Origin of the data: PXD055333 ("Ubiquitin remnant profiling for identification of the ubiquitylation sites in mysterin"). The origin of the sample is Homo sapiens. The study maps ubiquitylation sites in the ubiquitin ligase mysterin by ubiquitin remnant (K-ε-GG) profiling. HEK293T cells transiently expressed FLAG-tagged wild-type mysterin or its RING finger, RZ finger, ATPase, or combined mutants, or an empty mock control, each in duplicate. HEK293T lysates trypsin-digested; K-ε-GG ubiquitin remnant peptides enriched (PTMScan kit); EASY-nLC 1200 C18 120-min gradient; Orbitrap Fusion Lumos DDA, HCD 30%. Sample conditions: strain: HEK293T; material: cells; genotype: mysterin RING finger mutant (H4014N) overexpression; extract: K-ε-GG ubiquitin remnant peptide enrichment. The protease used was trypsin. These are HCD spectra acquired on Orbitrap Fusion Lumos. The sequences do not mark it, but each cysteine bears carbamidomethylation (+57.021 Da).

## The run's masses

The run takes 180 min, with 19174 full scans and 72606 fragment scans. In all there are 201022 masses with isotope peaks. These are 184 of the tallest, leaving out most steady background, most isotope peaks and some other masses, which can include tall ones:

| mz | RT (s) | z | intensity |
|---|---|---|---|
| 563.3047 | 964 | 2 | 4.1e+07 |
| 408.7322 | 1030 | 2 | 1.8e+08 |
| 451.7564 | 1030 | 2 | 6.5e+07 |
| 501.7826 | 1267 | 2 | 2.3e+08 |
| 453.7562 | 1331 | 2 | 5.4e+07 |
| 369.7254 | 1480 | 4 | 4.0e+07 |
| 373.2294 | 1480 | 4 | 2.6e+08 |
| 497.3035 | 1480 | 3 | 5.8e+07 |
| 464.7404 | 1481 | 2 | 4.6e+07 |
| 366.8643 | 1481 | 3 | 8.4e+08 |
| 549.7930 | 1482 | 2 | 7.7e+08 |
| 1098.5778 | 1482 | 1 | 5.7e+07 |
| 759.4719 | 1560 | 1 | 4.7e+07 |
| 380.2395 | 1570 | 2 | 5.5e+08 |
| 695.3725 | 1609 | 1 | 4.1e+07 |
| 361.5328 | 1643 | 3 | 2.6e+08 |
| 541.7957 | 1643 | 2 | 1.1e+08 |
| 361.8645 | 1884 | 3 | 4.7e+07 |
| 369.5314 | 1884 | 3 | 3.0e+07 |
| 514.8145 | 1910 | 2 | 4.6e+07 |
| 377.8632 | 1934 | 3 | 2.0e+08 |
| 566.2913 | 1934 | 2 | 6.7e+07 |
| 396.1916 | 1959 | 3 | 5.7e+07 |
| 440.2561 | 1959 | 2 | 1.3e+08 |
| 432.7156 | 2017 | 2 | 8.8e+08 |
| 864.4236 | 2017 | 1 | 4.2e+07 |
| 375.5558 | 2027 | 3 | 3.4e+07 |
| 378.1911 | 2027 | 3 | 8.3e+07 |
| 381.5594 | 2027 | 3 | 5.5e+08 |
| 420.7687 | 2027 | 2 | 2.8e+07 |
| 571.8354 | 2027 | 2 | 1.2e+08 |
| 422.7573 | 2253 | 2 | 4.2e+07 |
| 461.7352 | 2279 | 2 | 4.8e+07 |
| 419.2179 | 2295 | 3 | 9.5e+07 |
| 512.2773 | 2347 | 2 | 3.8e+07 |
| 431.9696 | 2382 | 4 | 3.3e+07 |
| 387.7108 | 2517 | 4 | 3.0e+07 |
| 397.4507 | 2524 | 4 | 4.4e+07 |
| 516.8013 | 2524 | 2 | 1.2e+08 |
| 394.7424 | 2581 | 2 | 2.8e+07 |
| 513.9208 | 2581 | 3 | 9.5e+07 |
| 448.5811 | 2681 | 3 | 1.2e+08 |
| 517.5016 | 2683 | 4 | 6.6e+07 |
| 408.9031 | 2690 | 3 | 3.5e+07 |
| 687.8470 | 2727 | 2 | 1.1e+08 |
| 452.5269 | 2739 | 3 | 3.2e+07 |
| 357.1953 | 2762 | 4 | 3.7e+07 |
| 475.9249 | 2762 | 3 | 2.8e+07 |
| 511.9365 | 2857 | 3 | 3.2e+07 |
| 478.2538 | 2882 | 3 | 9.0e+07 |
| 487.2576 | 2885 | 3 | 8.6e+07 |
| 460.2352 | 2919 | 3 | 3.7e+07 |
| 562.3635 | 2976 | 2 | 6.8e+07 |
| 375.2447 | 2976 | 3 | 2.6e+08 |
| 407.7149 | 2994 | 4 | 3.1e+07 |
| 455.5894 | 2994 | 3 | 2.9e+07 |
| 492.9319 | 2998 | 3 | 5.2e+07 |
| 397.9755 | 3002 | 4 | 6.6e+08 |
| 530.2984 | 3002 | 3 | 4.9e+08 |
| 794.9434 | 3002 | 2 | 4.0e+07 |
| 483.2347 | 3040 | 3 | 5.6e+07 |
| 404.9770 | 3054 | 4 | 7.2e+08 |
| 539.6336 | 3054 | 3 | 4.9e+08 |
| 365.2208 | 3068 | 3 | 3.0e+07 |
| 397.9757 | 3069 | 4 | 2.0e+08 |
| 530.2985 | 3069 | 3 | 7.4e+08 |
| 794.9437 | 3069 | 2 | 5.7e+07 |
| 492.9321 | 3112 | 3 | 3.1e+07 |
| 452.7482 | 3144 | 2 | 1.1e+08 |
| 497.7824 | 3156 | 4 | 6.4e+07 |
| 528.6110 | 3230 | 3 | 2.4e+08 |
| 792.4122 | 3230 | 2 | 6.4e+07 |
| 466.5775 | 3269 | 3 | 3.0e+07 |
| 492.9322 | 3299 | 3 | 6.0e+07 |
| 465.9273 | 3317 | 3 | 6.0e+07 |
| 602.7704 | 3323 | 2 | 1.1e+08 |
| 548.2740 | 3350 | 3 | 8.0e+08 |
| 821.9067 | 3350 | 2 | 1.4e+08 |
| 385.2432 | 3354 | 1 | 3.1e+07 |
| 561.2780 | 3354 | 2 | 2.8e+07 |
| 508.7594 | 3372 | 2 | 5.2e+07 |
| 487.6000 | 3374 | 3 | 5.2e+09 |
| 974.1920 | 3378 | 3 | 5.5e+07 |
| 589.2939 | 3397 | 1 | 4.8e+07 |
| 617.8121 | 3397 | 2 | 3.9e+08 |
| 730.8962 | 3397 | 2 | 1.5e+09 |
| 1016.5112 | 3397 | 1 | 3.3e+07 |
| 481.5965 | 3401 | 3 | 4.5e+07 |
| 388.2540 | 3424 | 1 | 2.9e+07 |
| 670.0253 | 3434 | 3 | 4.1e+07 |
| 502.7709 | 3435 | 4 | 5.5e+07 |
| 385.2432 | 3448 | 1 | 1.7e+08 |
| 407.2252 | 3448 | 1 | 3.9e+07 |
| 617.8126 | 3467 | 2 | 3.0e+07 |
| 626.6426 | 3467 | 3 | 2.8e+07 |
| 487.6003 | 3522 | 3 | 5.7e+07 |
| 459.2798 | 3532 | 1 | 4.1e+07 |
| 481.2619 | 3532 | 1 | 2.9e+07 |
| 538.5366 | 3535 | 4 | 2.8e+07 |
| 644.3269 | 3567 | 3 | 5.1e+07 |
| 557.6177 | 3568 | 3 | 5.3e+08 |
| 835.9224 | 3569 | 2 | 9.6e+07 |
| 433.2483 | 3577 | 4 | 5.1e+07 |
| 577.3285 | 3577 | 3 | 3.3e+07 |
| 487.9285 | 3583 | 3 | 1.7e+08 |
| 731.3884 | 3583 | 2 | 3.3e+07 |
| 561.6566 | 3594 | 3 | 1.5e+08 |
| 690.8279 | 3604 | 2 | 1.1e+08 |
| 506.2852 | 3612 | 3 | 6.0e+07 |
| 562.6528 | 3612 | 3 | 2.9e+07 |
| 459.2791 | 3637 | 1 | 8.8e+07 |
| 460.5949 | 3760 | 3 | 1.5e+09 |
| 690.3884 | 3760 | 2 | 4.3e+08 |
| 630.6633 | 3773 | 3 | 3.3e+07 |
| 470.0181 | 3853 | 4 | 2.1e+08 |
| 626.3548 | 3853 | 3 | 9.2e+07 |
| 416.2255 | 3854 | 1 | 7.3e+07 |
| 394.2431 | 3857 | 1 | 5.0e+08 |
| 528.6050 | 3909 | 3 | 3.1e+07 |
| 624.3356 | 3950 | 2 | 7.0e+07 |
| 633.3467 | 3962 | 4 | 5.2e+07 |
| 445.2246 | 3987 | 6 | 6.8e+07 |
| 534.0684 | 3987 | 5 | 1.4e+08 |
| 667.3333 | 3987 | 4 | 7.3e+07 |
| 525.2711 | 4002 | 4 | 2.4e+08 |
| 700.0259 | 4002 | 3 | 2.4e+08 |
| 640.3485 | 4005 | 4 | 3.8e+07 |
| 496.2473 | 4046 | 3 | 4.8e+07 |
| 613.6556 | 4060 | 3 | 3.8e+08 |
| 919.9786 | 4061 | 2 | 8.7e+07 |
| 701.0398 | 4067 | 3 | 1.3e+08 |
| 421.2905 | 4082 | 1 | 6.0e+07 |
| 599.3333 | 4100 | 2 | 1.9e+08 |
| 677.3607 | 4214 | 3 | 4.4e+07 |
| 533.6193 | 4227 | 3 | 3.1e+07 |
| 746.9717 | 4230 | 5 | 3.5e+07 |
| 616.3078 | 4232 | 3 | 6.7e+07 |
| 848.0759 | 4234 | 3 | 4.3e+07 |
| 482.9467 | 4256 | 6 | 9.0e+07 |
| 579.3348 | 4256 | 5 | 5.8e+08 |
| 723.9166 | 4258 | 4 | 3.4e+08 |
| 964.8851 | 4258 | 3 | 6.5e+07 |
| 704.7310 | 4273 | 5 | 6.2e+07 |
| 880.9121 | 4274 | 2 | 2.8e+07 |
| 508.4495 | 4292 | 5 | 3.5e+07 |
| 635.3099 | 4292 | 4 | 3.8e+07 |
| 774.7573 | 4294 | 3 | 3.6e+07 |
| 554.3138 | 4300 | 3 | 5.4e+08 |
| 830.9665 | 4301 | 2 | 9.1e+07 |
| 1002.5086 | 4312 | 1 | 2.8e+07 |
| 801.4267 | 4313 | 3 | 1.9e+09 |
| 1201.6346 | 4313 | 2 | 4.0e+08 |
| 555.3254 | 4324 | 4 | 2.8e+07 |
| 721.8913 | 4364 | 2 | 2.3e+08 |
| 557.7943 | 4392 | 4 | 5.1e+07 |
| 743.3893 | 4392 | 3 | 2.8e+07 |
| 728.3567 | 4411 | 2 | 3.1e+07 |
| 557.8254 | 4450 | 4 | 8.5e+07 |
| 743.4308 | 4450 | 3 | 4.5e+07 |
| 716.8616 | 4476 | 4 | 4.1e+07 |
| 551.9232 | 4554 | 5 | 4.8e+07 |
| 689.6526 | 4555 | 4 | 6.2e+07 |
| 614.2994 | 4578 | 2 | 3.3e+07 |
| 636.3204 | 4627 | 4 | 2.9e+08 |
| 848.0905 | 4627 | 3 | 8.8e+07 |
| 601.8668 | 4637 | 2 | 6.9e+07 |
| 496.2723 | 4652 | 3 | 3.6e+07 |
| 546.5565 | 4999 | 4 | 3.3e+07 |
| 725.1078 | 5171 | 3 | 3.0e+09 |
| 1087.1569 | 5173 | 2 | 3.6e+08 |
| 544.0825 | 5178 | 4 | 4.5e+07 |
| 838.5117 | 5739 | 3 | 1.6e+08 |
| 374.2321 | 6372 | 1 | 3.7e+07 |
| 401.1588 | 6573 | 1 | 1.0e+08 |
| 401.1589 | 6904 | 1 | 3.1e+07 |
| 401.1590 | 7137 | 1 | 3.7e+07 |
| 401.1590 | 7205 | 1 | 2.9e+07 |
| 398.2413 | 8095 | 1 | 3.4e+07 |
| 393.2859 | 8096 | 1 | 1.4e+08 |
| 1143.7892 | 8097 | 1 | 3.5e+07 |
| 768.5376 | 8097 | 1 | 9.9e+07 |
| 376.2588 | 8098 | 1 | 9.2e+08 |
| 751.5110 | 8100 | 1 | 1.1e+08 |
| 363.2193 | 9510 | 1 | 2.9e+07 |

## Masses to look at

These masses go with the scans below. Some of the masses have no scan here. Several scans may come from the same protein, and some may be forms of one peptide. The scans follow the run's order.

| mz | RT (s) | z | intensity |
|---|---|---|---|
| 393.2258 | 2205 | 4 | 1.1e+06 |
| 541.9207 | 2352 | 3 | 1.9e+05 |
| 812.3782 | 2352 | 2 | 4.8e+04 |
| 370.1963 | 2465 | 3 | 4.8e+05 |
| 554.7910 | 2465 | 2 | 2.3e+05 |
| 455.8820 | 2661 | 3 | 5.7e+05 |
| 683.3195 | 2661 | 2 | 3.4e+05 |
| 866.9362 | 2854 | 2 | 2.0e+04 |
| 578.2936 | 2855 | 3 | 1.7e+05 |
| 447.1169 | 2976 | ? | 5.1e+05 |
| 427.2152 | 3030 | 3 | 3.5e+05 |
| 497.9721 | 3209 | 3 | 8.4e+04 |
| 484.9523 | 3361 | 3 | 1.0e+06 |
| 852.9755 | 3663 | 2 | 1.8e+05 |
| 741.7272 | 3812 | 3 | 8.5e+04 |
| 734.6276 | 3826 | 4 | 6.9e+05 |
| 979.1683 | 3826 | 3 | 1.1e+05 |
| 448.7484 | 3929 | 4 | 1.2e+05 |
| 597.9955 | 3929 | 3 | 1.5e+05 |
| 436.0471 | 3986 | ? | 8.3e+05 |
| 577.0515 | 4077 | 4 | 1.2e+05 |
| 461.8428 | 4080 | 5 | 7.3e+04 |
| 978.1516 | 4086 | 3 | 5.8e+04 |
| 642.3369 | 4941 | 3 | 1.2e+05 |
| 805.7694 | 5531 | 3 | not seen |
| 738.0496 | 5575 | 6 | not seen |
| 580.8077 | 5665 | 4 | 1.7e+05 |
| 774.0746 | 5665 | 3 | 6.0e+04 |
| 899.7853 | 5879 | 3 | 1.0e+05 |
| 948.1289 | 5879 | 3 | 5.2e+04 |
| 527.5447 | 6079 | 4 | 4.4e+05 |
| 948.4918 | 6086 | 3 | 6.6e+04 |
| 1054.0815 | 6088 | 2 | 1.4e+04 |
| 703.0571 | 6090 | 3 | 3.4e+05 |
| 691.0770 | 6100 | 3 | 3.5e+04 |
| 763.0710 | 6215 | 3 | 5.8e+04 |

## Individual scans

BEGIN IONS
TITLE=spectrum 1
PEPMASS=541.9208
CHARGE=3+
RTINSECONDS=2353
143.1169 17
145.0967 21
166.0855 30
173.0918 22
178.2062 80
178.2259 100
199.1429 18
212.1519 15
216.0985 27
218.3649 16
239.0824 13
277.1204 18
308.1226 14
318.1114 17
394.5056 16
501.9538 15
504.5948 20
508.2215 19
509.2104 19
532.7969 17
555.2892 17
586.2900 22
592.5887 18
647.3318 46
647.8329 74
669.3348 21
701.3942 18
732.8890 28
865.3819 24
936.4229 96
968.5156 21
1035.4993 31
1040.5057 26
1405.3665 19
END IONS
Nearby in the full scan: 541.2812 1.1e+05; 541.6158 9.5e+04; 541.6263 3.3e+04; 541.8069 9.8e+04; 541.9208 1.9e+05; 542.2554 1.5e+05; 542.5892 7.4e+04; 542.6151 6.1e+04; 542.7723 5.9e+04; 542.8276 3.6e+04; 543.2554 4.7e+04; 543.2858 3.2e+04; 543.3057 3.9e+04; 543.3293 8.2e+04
Assignments: 145.0967 [a2], 173.0918 [b2], 318.1114 [int. EGM], 508.2215 [y4], 865.3819 [y6], 936.4229 [y7], 1035.4993 [y8]
Putative peptide: ATEGMVVADK[GG]NCSK - strong

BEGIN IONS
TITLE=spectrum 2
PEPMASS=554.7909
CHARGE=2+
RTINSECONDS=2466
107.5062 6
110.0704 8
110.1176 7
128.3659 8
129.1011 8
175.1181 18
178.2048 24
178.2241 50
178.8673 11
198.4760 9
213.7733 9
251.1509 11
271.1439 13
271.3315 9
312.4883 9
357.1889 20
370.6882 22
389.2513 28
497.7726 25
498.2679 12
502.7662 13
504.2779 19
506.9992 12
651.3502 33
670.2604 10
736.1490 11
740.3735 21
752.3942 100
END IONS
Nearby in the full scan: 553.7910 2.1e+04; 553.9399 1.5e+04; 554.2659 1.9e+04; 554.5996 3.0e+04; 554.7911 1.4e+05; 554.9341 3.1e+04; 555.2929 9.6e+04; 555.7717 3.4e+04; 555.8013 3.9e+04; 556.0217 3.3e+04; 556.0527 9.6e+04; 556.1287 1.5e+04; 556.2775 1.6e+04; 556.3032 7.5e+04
Assignments: 175.1181 [y1], 357.1889 [b2], 389.2513 [y3], 497.7726 [y7++], 504.2779 [y4], 651.3502 [y5], 752.3942 [y6]
Putative peptide: NK[GG]TFDTLR - very strong

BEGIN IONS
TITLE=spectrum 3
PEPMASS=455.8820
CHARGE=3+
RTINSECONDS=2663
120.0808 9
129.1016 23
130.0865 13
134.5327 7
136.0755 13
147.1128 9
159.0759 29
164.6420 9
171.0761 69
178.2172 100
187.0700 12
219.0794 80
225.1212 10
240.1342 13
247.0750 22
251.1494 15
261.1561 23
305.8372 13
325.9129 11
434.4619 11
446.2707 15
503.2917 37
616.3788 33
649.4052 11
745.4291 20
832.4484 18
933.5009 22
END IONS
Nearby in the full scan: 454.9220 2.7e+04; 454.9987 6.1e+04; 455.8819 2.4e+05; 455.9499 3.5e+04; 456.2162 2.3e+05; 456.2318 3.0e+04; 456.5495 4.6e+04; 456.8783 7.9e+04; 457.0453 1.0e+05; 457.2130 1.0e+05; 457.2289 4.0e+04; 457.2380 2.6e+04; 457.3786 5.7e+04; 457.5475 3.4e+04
Assignments: 129.1016 [y1-H2O], 130.0865 [y1-NH3], 147.1128 [y1], 159.0759 [int. DA-CO], 187.0700 [int. DA], 219.0794 [a2], 247.0750 [b2], 261.1561 [y2], 503.2917 [y3], 616.3788 [y4], 832.4484 [y6], 933.5009 [y7]
Putative peptide: DMDATSELK[GG]NK - very strong

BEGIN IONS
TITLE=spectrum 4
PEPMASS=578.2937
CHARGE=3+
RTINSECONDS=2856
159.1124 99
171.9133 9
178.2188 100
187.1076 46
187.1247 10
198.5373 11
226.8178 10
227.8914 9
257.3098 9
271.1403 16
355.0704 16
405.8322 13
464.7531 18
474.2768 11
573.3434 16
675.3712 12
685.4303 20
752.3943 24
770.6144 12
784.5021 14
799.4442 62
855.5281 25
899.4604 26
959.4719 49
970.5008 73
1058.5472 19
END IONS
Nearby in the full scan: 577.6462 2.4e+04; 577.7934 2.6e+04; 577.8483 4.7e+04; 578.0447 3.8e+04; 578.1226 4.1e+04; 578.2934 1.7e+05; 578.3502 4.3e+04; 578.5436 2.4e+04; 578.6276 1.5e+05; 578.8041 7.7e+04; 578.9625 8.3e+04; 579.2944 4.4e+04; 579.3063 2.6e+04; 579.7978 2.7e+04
Assignments: 159.1124 [a2], 187.1076 [b2], 474.2768 [y3], 573.3434 [y4], 799.4442 [y6], 959.4719 [y7], 1058.5472 [y8]
Putative peptide: SVSSSVQVCPEVGK[GG]R - strong

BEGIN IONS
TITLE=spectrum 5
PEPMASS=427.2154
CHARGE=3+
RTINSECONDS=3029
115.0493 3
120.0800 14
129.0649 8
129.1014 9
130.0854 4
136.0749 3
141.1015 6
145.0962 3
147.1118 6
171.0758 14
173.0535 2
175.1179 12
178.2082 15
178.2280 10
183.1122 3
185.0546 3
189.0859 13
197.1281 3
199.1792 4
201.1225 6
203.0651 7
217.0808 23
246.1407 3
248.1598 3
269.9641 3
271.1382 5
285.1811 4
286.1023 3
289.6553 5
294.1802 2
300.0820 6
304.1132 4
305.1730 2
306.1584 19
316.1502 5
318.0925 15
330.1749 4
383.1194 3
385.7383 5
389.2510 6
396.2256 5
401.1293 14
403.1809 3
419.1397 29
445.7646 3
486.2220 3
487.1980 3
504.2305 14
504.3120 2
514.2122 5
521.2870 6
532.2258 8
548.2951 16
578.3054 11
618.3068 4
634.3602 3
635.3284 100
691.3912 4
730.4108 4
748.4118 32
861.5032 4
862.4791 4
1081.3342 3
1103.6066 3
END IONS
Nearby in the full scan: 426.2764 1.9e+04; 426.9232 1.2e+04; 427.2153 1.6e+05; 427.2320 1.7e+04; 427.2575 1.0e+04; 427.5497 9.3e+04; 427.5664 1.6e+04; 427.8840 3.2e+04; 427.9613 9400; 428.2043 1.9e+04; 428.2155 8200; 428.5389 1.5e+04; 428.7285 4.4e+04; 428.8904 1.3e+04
Assignments: 175.1179 [y1], 183.1122 [int. IS-H2O], 185.0546 [int. DS-H2O], 189.0859 [a2], 201.1225 [int. IS], 203.0651 [int. DS], 217.0808 [b2], 286.1023 [b3-H2O], 300.0820 [int. DSD-H2O], 304.1132 [b3], 306.1584 [y2], 316.1502 [int. SDI], 318.0925 [int. DSD], 330.1749 [int. SK[GG]], 401.1293 [b4-H2O], 419.1397 [b4], 504.2305 [a5], 514.2122 [b5-H2O], 532.2258 [b5], 548.2951 [y3], 618.3068 [y4-NH3], 635.3284 [y4], 748.4118 [y5], 861.5032 [y6]
Putative peptide: TDSDIISK[GG]MR - very strong

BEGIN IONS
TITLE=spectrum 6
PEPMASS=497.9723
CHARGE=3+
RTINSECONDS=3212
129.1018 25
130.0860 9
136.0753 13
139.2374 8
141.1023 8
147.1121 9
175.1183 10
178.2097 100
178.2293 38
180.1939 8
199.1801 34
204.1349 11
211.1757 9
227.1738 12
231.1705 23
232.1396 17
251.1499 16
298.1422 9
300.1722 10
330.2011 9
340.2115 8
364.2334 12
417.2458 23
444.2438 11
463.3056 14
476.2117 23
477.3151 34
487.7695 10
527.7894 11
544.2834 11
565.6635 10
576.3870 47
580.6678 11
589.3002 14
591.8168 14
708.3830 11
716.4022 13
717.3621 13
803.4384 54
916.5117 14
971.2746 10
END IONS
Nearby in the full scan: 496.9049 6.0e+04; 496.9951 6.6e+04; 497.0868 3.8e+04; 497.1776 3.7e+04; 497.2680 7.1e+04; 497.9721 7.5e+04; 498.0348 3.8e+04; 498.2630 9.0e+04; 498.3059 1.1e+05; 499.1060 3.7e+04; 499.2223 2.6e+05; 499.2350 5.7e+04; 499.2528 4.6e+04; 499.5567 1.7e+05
Assignments: 129.1018 [y1-H2O], 130.0860 [y1-NH3], 147.1121 [y1], 204.1349 [y2], 251.1499 [b2], 330.2011 [y6++], 364.2334 [b3], 417.2458 [y5], 477.3151 [b4], 576.3870 [b5], 716.4022 [y7], 803.4384 [y8], 916.5117 [y9]
Putative peptide: HIILVLSGK[GG]GGVGK - very strong

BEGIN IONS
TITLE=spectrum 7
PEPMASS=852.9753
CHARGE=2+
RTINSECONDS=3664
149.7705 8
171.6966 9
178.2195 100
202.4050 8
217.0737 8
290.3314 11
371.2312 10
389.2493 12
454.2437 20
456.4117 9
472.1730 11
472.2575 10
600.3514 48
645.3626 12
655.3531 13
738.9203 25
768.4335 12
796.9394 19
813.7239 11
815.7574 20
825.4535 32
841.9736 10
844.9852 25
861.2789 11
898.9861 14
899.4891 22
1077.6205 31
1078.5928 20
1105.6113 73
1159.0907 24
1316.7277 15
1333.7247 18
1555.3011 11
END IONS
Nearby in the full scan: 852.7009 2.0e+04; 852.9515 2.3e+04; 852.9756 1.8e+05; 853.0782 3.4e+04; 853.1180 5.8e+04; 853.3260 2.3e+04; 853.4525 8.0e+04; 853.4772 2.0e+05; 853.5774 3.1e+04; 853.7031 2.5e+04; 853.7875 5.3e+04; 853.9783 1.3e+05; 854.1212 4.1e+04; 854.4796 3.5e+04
Assignments: 389.2493 [y2], 454.2437 [int. PNK[GG]], 600.3514 [y4], 645.3626 [b5], 738.9203 [y11++], 1105.6113 [b9]
Putative peptide: LDFLRPYTVPNK[GG]K - weak or LDFLRPYTVPNKK[GG] - very weak
The doubt is over which residue is modified.

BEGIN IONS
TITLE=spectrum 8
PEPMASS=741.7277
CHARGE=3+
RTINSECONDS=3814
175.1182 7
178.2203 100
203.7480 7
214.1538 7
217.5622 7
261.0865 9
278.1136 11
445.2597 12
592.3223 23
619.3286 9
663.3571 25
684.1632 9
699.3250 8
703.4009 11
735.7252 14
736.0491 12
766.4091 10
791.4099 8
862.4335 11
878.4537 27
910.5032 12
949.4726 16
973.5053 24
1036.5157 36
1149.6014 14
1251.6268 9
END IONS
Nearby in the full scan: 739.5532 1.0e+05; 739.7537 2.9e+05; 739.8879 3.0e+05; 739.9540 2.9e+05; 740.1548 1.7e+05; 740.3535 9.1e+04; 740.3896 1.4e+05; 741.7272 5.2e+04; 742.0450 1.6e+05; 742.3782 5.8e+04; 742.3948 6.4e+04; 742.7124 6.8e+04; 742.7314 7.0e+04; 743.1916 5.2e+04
Assignments: none
Putative peptide: unidentified

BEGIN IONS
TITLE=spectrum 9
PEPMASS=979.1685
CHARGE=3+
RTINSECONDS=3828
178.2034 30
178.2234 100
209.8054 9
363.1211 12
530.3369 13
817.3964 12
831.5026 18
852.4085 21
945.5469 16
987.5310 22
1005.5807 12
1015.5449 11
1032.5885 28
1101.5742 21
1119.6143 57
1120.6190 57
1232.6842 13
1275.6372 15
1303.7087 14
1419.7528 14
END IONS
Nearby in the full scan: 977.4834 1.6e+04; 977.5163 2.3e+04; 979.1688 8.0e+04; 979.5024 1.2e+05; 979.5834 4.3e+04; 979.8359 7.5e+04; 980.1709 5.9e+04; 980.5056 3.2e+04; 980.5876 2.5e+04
Assignments: 530.3369 [y3], 831.5026 [y6], 852.4085 [b16++], 945.5469 [y7], 987.5310 [b9], 1015.5449 [y8-NH3], 1032.5885 [y8], 1101.5742 [b10], 1119.6143 [y9], 1120.6190 [y9 M+1], 1232.6842 [y10], 1275.6372 [b12], 1303.7087 [y11]
Putative peptide: VLFRPSDTANSSNQDALSSNTSLK[GG]LR - strong

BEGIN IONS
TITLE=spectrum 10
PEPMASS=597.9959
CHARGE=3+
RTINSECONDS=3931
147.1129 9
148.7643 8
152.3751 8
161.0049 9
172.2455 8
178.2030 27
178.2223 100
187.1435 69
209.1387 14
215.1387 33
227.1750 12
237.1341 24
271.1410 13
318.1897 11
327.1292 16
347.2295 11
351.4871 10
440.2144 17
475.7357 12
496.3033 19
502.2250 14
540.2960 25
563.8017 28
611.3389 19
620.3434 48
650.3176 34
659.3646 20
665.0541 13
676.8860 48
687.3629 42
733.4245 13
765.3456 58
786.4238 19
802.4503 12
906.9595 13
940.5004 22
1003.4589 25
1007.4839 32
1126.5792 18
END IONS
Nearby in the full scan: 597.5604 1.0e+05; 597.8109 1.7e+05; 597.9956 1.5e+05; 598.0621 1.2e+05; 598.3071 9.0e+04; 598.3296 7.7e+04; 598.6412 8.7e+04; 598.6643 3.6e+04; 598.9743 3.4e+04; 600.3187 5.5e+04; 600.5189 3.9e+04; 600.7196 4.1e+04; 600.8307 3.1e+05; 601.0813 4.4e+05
Assignments: 327.1292 [b3], 440.2144 [b4], 496.3033 [y4], 563.8017 [y9++], 611.3389 [y10-H2O++], 620.3434 [y10++], 676.8860 [y11++], 733.4245 [y12++], 940.5004 [y7]
Putative peptide: DPNLLLSVSK[GG]DHALR - strong

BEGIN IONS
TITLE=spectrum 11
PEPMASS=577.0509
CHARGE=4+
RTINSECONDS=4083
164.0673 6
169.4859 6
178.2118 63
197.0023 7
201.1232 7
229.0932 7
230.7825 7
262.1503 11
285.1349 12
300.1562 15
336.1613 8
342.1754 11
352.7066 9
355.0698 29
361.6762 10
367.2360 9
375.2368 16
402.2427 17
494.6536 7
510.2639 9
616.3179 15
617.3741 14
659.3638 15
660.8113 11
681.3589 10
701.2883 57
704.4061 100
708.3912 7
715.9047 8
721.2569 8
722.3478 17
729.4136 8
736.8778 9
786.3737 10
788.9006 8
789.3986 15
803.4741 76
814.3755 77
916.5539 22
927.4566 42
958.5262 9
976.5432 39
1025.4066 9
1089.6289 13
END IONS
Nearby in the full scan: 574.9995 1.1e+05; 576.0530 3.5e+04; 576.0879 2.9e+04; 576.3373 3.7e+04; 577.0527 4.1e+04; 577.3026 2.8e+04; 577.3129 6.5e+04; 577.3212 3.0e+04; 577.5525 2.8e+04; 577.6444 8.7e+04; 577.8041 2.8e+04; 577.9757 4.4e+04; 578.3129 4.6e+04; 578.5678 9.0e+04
Assignments: 300.1562 [b5-NH3++], 336.1613 [y8+++], 361.6762 [y6++], 510.2639 [y4], 616.3179 [b5], 681.3589 [y10++], 722.3478 [y6], 729.4136 [b6], 736.8778 [y11-NH3++], 788.9006 [y12++], 789.3986 [y12++ M+1], 927.4566 [b8-NH3]
Putative peptide: TNRPFISQK[GG]IHFPDFSTR - strong

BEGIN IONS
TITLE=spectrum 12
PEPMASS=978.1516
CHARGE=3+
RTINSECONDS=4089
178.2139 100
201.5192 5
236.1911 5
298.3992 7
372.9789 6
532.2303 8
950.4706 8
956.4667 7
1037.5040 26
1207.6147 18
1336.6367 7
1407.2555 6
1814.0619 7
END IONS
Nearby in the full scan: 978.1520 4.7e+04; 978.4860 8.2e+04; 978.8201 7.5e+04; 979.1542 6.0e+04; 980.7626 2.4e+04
Assignments: 950.4706 [y9], 1037.5040 [y10], 1207.6147 [y12], 1336.6367 [y13]
Putative peptide: VVECK[GG]PQPCVVSVEGLSSSTTDAQLK - weak

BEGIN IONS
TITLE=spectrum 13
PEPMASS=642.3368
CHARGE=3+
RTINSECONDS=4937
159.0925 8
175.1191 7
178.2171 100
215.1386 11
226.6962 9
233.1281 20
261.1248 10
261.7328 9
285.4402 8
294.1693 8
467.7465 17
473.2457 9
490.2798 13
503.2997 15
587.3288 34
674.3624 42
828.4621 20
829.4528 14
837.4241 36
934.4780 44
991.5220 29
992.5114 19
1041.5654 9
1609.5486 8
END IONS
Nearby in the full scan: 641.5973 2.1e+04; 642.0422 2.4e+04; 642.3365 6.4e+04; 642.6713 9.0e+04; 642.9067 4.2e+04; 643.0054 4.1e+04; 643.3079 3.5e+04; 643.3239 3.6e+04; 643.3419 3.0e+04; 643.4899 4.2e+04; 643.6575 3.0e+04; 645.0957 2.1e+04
Assignments: 175.1191 [y1], 233.1281 [int. YP-CO], 261.1248 [int. YP], 294.1693 [y5++], 467.7465 [y8++], 473.2457 [y4-NH3], 490.2798 [y4], 503.2997 [b3], 587.3288 [y5], 674.3624 [y6], 828.4621 [b6], 837.4241 [y7], 934.4780 [y8], 991.5220 [b7]
Putative peptide: LK[GG]FPIDYPYSPPAFR - very strong

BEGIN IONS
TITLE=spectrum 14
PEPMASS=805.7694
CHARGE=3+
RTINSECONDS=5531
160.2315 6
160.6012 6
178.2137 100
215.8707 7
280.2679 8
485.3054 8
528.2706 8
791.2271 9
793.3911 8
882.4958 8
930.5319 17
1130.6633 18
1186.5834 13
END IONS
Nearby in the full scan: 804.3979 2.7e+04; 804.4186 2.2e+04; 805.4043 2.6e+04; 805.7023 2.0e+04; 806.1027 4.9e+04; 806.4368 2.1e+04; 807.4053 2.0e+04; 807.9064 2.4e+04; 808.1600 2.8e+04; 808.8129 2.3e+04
Assignments: 528.2706 [b9++], 930.5319 [y7], 1130.6633 [y9], 1186.5834 [b10]
Putative peptide: KDQVELVENMVTVGK[GG]TILER - weak

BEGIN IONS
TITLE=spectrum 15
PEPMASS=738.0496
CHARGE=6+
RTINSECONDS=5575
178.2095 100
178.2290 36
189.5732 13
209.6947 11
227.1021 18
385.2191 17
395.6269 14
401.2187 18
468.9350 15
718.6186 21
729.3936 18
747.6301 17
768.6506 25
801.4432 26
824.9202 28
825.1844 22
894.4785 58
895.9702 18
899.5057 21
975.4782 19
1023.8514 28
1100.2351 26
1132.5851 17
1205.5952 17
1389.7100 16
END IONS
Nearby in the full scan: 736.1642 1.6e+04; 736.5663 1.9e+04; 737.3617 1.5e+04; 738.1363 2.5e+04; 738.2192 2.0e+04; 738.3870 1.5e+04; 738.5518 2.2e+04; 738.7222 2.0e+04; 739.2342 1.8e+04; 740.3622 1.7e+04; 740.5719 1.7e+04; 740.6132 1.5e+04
Assignments: none
Putative peptide: none found

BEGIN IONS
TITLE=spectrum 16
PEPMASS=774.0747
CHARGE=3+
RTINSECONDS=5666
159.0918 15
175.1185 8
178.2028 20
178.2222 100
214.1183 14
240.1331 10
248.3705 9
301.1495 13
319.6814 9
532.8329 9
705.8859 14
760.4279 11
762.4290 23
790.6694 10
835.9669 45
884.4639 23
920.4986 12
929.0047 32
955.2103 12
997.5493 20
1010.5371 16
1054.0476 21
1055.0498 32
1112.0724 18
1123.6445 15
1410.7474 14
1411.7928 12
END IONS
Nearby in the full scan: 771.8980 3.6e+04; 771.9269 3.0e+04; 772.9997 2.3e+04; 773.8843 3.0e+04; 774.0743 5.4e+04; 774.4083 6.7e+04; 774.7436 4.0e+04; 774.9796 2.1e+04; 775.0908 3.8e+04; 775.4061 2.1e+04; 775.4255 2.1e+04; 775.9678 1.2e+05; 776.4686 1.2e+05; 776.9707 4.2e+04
Assignments: 159.0918 [immonium W], 214.1183 [b2], 301.1495 [b3], 705.8859 [y11++], 760.4279 [y5], 762.4290 [y12++], 835.9669 [y13++], 920.4986 [y14-NH3++], 929.0047 [y14++], 1010.5371 [y15++], 1054.0476 [y16++], 1123.6445 [y8], 1410.7474 [y11]
Putative peptide: VNSYWFITADHLIEK[GG]LRT - strong

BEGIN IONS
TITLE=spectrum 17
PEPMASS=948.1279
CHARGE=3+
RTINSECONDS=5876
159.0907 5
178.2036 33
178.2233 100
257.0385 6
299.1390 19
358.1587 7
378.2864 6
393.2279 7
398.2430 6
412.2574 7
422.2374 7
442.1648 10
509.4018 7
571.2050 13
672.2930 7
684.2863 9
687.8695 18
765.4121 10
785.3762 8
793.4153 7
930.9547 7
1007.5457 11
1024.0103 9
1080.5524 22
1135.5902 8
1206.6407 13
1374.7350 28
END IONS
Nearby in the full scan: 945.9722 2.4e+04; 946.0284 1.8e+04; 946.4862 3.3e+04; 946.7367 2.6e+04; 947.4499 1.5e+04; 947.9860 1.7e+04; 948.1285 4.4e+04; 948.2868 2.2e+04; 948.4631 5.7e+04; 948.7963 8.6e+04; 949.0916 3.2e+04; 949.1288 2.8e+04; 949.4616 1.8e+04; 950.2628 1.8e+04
Assignments: 299.1390 [a2], 358.1587 [int. DEI], 393.2279 [y3], 412.2574 [int. IINA], 442.1648 [b3], 571.2050 [b4], 684.2863 [b5], 687.8695 [y11++], 765.4121 [y6], 930.9547 [y15++], 1007.5457 [y7], 1135.5902 [y8], 1206.6407 [y9], 1374.7350 [y11]
Putative peptide: YYDEIINALEEDPAAQK[GG]MQLAFR - strong

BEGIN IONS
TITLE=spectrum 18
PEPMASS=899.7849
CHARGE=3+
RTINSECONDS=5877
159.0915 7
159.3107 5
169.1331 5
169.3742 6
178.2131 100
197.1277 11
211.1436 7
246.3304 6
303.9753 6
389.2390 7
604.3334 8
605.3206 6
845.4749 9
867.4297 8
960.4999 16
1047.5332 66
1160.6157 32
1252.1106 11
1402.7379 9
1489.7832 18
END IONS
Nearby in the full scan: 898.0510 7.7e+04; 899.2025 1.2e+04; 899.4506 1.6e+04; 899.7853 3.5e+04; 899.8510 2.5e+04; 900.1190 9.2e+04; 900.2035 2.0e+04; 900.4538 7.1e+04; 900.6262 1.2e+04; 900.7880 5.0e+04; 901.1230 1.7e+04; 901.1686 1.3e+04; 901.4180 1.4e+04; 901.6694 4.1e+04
Assignments: 159.0915 [immonium W], 169.1331 [a2], 197.1277 [b2], 211.1436 [int. PL], 389.2390 [y3], 604.3334 [y5], 845.4749 [y7], 960.4999 [y8], 1047.5332 [y9], 1160.6157 [y10], 1489.7832 [y12]
Putative peptide: VPLSEFDFSWSK[GG]ISDIQSQLEK - strong

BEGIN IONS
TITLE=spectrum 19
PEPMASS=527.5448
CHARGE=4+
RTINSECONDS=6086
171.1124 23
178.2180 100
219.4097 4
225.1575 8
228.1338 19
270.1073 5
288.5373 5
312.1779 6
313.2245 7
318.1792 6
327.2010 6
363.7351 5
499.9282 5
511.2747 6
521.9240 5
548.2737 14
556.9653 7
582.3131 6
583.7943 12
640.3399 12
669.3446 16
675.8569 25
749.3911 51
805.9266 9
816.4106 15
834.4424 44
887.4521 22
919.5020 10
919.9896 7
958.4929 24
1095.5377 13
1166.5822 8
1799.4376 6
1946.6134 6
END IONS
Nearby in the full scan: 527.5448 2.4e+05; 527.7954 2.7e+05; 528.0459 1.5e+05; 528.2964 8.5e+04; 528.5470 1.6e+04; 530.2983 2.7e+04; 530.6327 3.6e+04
Assignments: 171.1124 [b2], 228.1338 [int. GIG], 312.1779 [y2], 318.1792 [int. GLF], 327.2010 [b4], 499.9282 [y14+++], 511.2747 [y4], 548.2737 [y10++], 582.3131 [y5], 583.7943 [y11++], 640.3399 [y12++], 669.3446 [y6], 675.8569 [y13++], 749.3911 [y14++], 805.9266 [y15++], 816.4106 [y7], 834.4424 [y16++], 887.4521 [y8], 919.5020 [y18++], 958.4929 [y9], 1095.5377 [y10], 1166.5822 [y11]
Putative peptide: GLVGIGLFALAHAAFSAAQHR - very strong

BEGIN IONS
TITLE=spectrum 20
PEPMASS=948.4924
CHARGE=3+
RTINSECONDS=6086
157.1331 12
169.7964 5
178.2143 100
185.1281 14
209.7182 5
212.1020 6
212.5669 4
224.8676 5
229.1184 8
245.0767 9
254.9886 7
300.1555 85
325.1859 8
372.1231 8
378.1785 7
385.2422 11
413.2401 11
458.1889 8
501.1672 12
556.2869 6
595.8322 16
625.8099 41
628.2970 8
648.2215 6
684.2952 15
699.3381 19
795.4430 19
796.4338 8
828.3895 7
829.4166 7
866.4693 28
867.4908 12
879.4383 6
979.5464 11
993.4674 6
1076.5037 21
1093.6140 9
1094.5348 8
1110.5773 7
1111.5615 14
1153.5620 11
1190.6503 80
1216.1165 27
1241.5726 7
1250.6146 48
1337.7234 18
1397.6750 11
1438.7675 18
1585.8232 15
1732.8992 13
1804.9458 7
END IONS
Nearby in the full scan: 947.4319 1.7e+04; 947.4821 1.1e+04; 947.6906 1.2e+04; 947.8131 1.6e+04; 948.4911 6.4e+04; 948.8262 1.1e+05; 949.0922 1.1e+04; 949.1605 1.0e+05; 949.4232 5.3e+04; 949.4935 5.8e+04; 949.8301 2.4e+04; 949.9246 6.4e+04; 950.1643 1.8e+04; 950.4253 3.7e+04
Assignments: 157.1331 [a2], 185.1281 [b2], 212.1020 [int. PN], 229.1184 [int. LD], 300.1555 [b3], 325.1859 [int. PNI], 385.2422 [a4], 413.2401 [b4], 458.1889 [int. PSSGE], 595.8322 [y10++], 795.4430 [y6], 866.4693 [y7], 979.5464 [y8], 1093.6140 [y9], 1111.5615 [b12], 1190.6503 [y10], 1216.1165 [y22++], 1337.7234 [y11], 1438.7675 [y12], 1585.8232 [y13], 1732.8992 [y14]
Putative peptide: ALDLPSSGEGLAFFTFPNIASATK[GG]FK - strong

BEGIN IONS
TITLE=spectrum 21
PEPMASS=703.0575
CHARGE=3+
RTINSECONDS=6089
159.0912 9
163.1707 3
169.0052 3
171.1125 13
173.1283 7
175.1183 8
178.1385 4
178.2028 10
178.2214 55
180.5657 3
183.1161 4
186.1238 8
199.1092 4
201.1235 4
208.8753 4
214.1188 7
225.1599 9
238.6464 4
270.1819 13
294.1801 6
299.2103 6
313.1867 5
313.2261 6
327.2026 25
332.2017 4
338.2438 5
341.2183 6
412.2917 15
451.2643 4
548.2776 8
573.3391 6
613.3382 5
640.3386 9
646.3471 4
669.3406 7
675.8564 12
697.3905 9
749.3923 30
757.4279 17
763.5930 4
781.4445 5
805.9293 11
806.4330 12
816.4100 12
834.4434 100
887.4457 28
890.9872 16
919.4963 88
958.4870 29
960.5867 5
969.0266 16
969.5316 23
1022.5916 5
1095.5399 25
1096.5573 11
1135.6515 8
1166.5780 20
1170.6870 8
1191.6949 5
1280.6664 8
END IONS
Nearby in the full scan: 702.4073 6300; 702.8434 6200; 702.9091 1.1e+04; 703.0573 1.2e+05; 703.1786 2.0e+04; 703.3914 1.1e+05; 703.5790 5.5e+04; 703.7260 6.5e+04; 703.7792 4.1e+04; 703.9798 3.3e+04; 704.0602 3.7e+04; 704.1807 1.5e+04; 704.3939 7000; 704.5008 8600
The same neutral mass as scan 19, in a different charge state and at about the same time. Recurring here: scan 19's y10++, y11, y12++, y13++, y14++, y15++, y16++ and y18++.
Assignments: 171.1125 [b2], 175.1183 [y1], 270.1819 [b3], 299.2103 [a4], 327.2026 [b4], 341.2183 [int. GIGL], 548.2776 [y10++], 640.3386 [y12++], 669.3406 [y6], 675.8564 [y13++], 697.3905 [precursor-NH3+++], 749.3923 [y14++], 805.9293 [y15++], 806.4330 [y15++ M+1], 816.4100 [y7], 834.4434 [y16++], 887.4457 [y8], 890.9872 [y17++], 919.4963 [y18++], 958.4870 [y9], 969.0266 [y19++], 969.5316 [y19++ M+1], 1095.5399 [y10], 1166.5780 [y11]
Putative peptide: GLVGIGLFALAHAAFSAAQHR - very strong

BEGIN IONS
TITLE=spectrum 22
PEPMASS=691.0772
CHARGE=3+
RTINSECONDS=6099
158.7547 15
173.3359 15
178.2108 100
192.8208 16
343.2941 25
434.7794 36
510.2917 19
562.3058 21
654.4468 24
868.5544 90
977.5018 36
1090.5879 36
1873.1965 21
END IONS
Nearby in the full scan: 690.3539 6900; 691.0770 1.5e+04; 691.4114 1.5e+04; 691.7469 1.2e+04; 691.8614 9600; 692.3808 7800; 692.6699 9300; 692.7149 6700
Assignments: 434.7794 [y8++], 510.2917 [int. PAVEL], 868.5544 [y8], 977.5018 [b9], 1090.5879 [b10]
Putative peptide: TGSGK[GG]TLAFLIPAVELIVK - weak

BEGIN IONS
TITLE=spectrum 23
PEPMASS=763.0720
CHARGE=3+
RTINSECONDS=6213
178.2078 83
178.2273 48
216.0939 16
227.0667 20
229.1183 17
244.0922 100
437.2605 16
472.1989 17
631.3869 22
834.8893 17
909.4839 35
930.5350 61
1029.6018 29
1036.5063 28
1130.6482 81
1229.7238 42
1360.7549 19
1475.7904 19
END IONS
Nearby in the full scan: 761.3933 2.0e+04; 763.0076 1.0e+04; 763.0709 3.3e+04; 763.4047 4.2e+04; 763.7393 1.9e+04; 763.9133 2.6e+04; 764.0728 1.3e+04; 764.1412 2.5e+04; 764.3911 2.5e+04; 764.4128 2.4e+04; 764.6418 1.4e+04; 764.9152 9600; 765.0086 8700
Assignments: 216.0939 [a2], 227.0667 [b2-NH3], 229.1183 [int. VE], 244.0922 [b2], 437.2605 [y6++], 472.1989 [b4], 930.5350 [y7], 1029.6018 [y8], 1130.6482 [y9], 1229.7238 [y10], 1360.7549 [y11]
Putative peptide: DQVELVENMVTVGK[GG]TILER - very strong

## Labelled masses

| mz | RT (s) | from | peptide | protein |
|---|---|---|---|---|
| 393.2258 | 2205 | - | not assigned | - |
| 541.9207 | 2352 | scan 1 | ATEGMVVADK[GG]NCSK | PSMB7 |
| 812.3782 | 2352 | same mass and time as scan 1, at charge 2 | ATEGMVVADK[GG]NCSK | PSMB7 |
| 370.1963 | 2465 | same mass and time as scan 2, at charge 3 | NK[GG]TFDTLR | MMGT1 |
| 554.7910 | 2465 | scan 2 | NK[GG]TFDTLR | MMGT1 |
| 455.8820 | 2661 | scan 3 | DMDATSELK[GG]NK | MMGT1 |
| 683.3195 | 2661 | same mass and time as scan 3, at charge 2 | DMDATSELK[GG]NK | MMGT1 |
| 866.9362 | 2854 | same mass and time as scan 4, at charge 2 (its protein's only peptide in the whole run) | SVSSSVQVCPEVGK[GG]R | RPAP2 (rests on one peptide) |
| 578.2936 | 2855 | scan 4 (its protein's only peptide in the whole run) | SVSSSVQVCPEVGK[GG]R | RPAP2 (rests on one peptide) |
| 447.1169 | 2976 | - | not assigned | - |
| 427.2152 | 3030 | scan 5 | TDSDIISK[GG]MR | SNRPB2 |
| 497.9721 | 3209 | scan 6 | HIILVLSGK[GG]GGVGK | NUBP2 |
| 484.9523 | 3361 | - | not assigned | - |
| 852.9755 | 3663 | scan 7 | LDFLRPYTVPNK[GG]K (site uncertain) | PSMB7 |
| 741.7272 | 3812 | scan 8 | not assigned | - |
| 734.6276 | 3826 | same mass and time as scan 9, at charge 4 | VLFRPSDTANSSNQDALSSNTSLK[GG]LR | MMGT1 |
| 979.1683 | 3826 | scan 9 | VLFRPSDTANSSNQDALSSNTSLK[GG]LR | MMGT1 |
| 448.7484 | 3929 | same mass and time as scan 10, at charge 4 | DPNLLLSVSK[GG]DHALR | EED |
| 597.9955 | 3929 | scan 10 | DPNLLLSVSK[GG]DHALR | EED |
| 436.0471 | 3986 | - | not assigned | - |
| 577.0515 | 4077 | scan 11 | TNRPFISQK[GG]IHFPDFSTR | EED |
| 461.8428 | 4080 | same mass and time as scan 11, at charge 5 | TNRPFISQK[GG]IHFPDFSTR | EED |
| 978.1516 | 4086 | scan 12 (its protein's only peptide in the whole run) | VVECK[GG]PQPCVVSVEGLSSSTTDAQLK (uncertain) | RBM33, if the peptide is right (rests on one peptide) |
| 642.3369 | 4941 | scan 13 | LK[GG]FPIDYPYSPPAFR | CDC34 |
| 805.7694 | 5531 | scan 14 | KDQVELVENMVTVGK[GG]TILER (uncertain) | HINT3, if the peptide is right |
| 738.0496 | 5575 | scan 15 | not assigned | - |
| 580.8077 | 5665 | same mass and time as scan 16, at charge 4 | VNSYWFITADHLIEK[GG]LRT | HINT3 |
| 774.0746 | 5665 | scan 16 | VNSYWFITADHLIEK[GG]LRT | HINT3 |
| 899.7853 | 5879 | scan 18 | VPLSEFDFSWSK[GG]ISDIQSQLEK | DDX18 |
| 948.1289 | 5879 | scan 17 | YYDEIINALEEDPAAQK[GG]MQLAFR | PLXNB2 |
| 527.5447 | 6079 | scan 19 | GLVGIGLFALAHAAFSAAQHR | MMGT1 |
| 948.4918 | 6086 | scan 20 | ALDLPSSGEGLAFFTFPNIASATK[GG]FK | HMOX1 |
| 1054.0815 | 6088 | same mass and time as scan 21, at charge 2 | GLVGIGLFALAHAAFSAAQHR | MMGT1 |
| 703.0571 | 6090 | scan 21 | GLVGIGLFALAHAAFSAAQHR | MMGT1 |
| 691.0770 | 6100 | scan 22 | TGSGK[GG]TLAFLIPAVELIVK (uncertain) | DDX18, if the peptide is right |
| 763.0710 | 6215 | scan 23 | DQVELVENMVTVGK[GG]TILER | HINT3 |

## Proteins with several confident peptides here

- Scans 1 and 7: 2 peptides of Proteasome subunit beta type-7 (PSMB7, Q99436). These scans cover residues 63-76 and 226-238 of its 277 residues.
- Scans 2, 3, 9, 19 and 21: 4 peptides of ER membrane protein complex subunit 5 (MMGT1, Q8N4V1). These scans cover residues 8-28, 69-85 and 99-124 of its 131 residues.
- Scans 10 and 11: 2 peptides of Polycomb protein EED (EED, O75530). These scans cover residues 202-216 and 285-302 of its 441 residues.
- Scans 16 and 23: 2 peptides of Adenosine 5'-monophosphoramidase HINT3 (HINT3, Q9NQE9). These scans cover residues 102-120 and 165-182 of its 182 residues. Scan 14 may belong here too.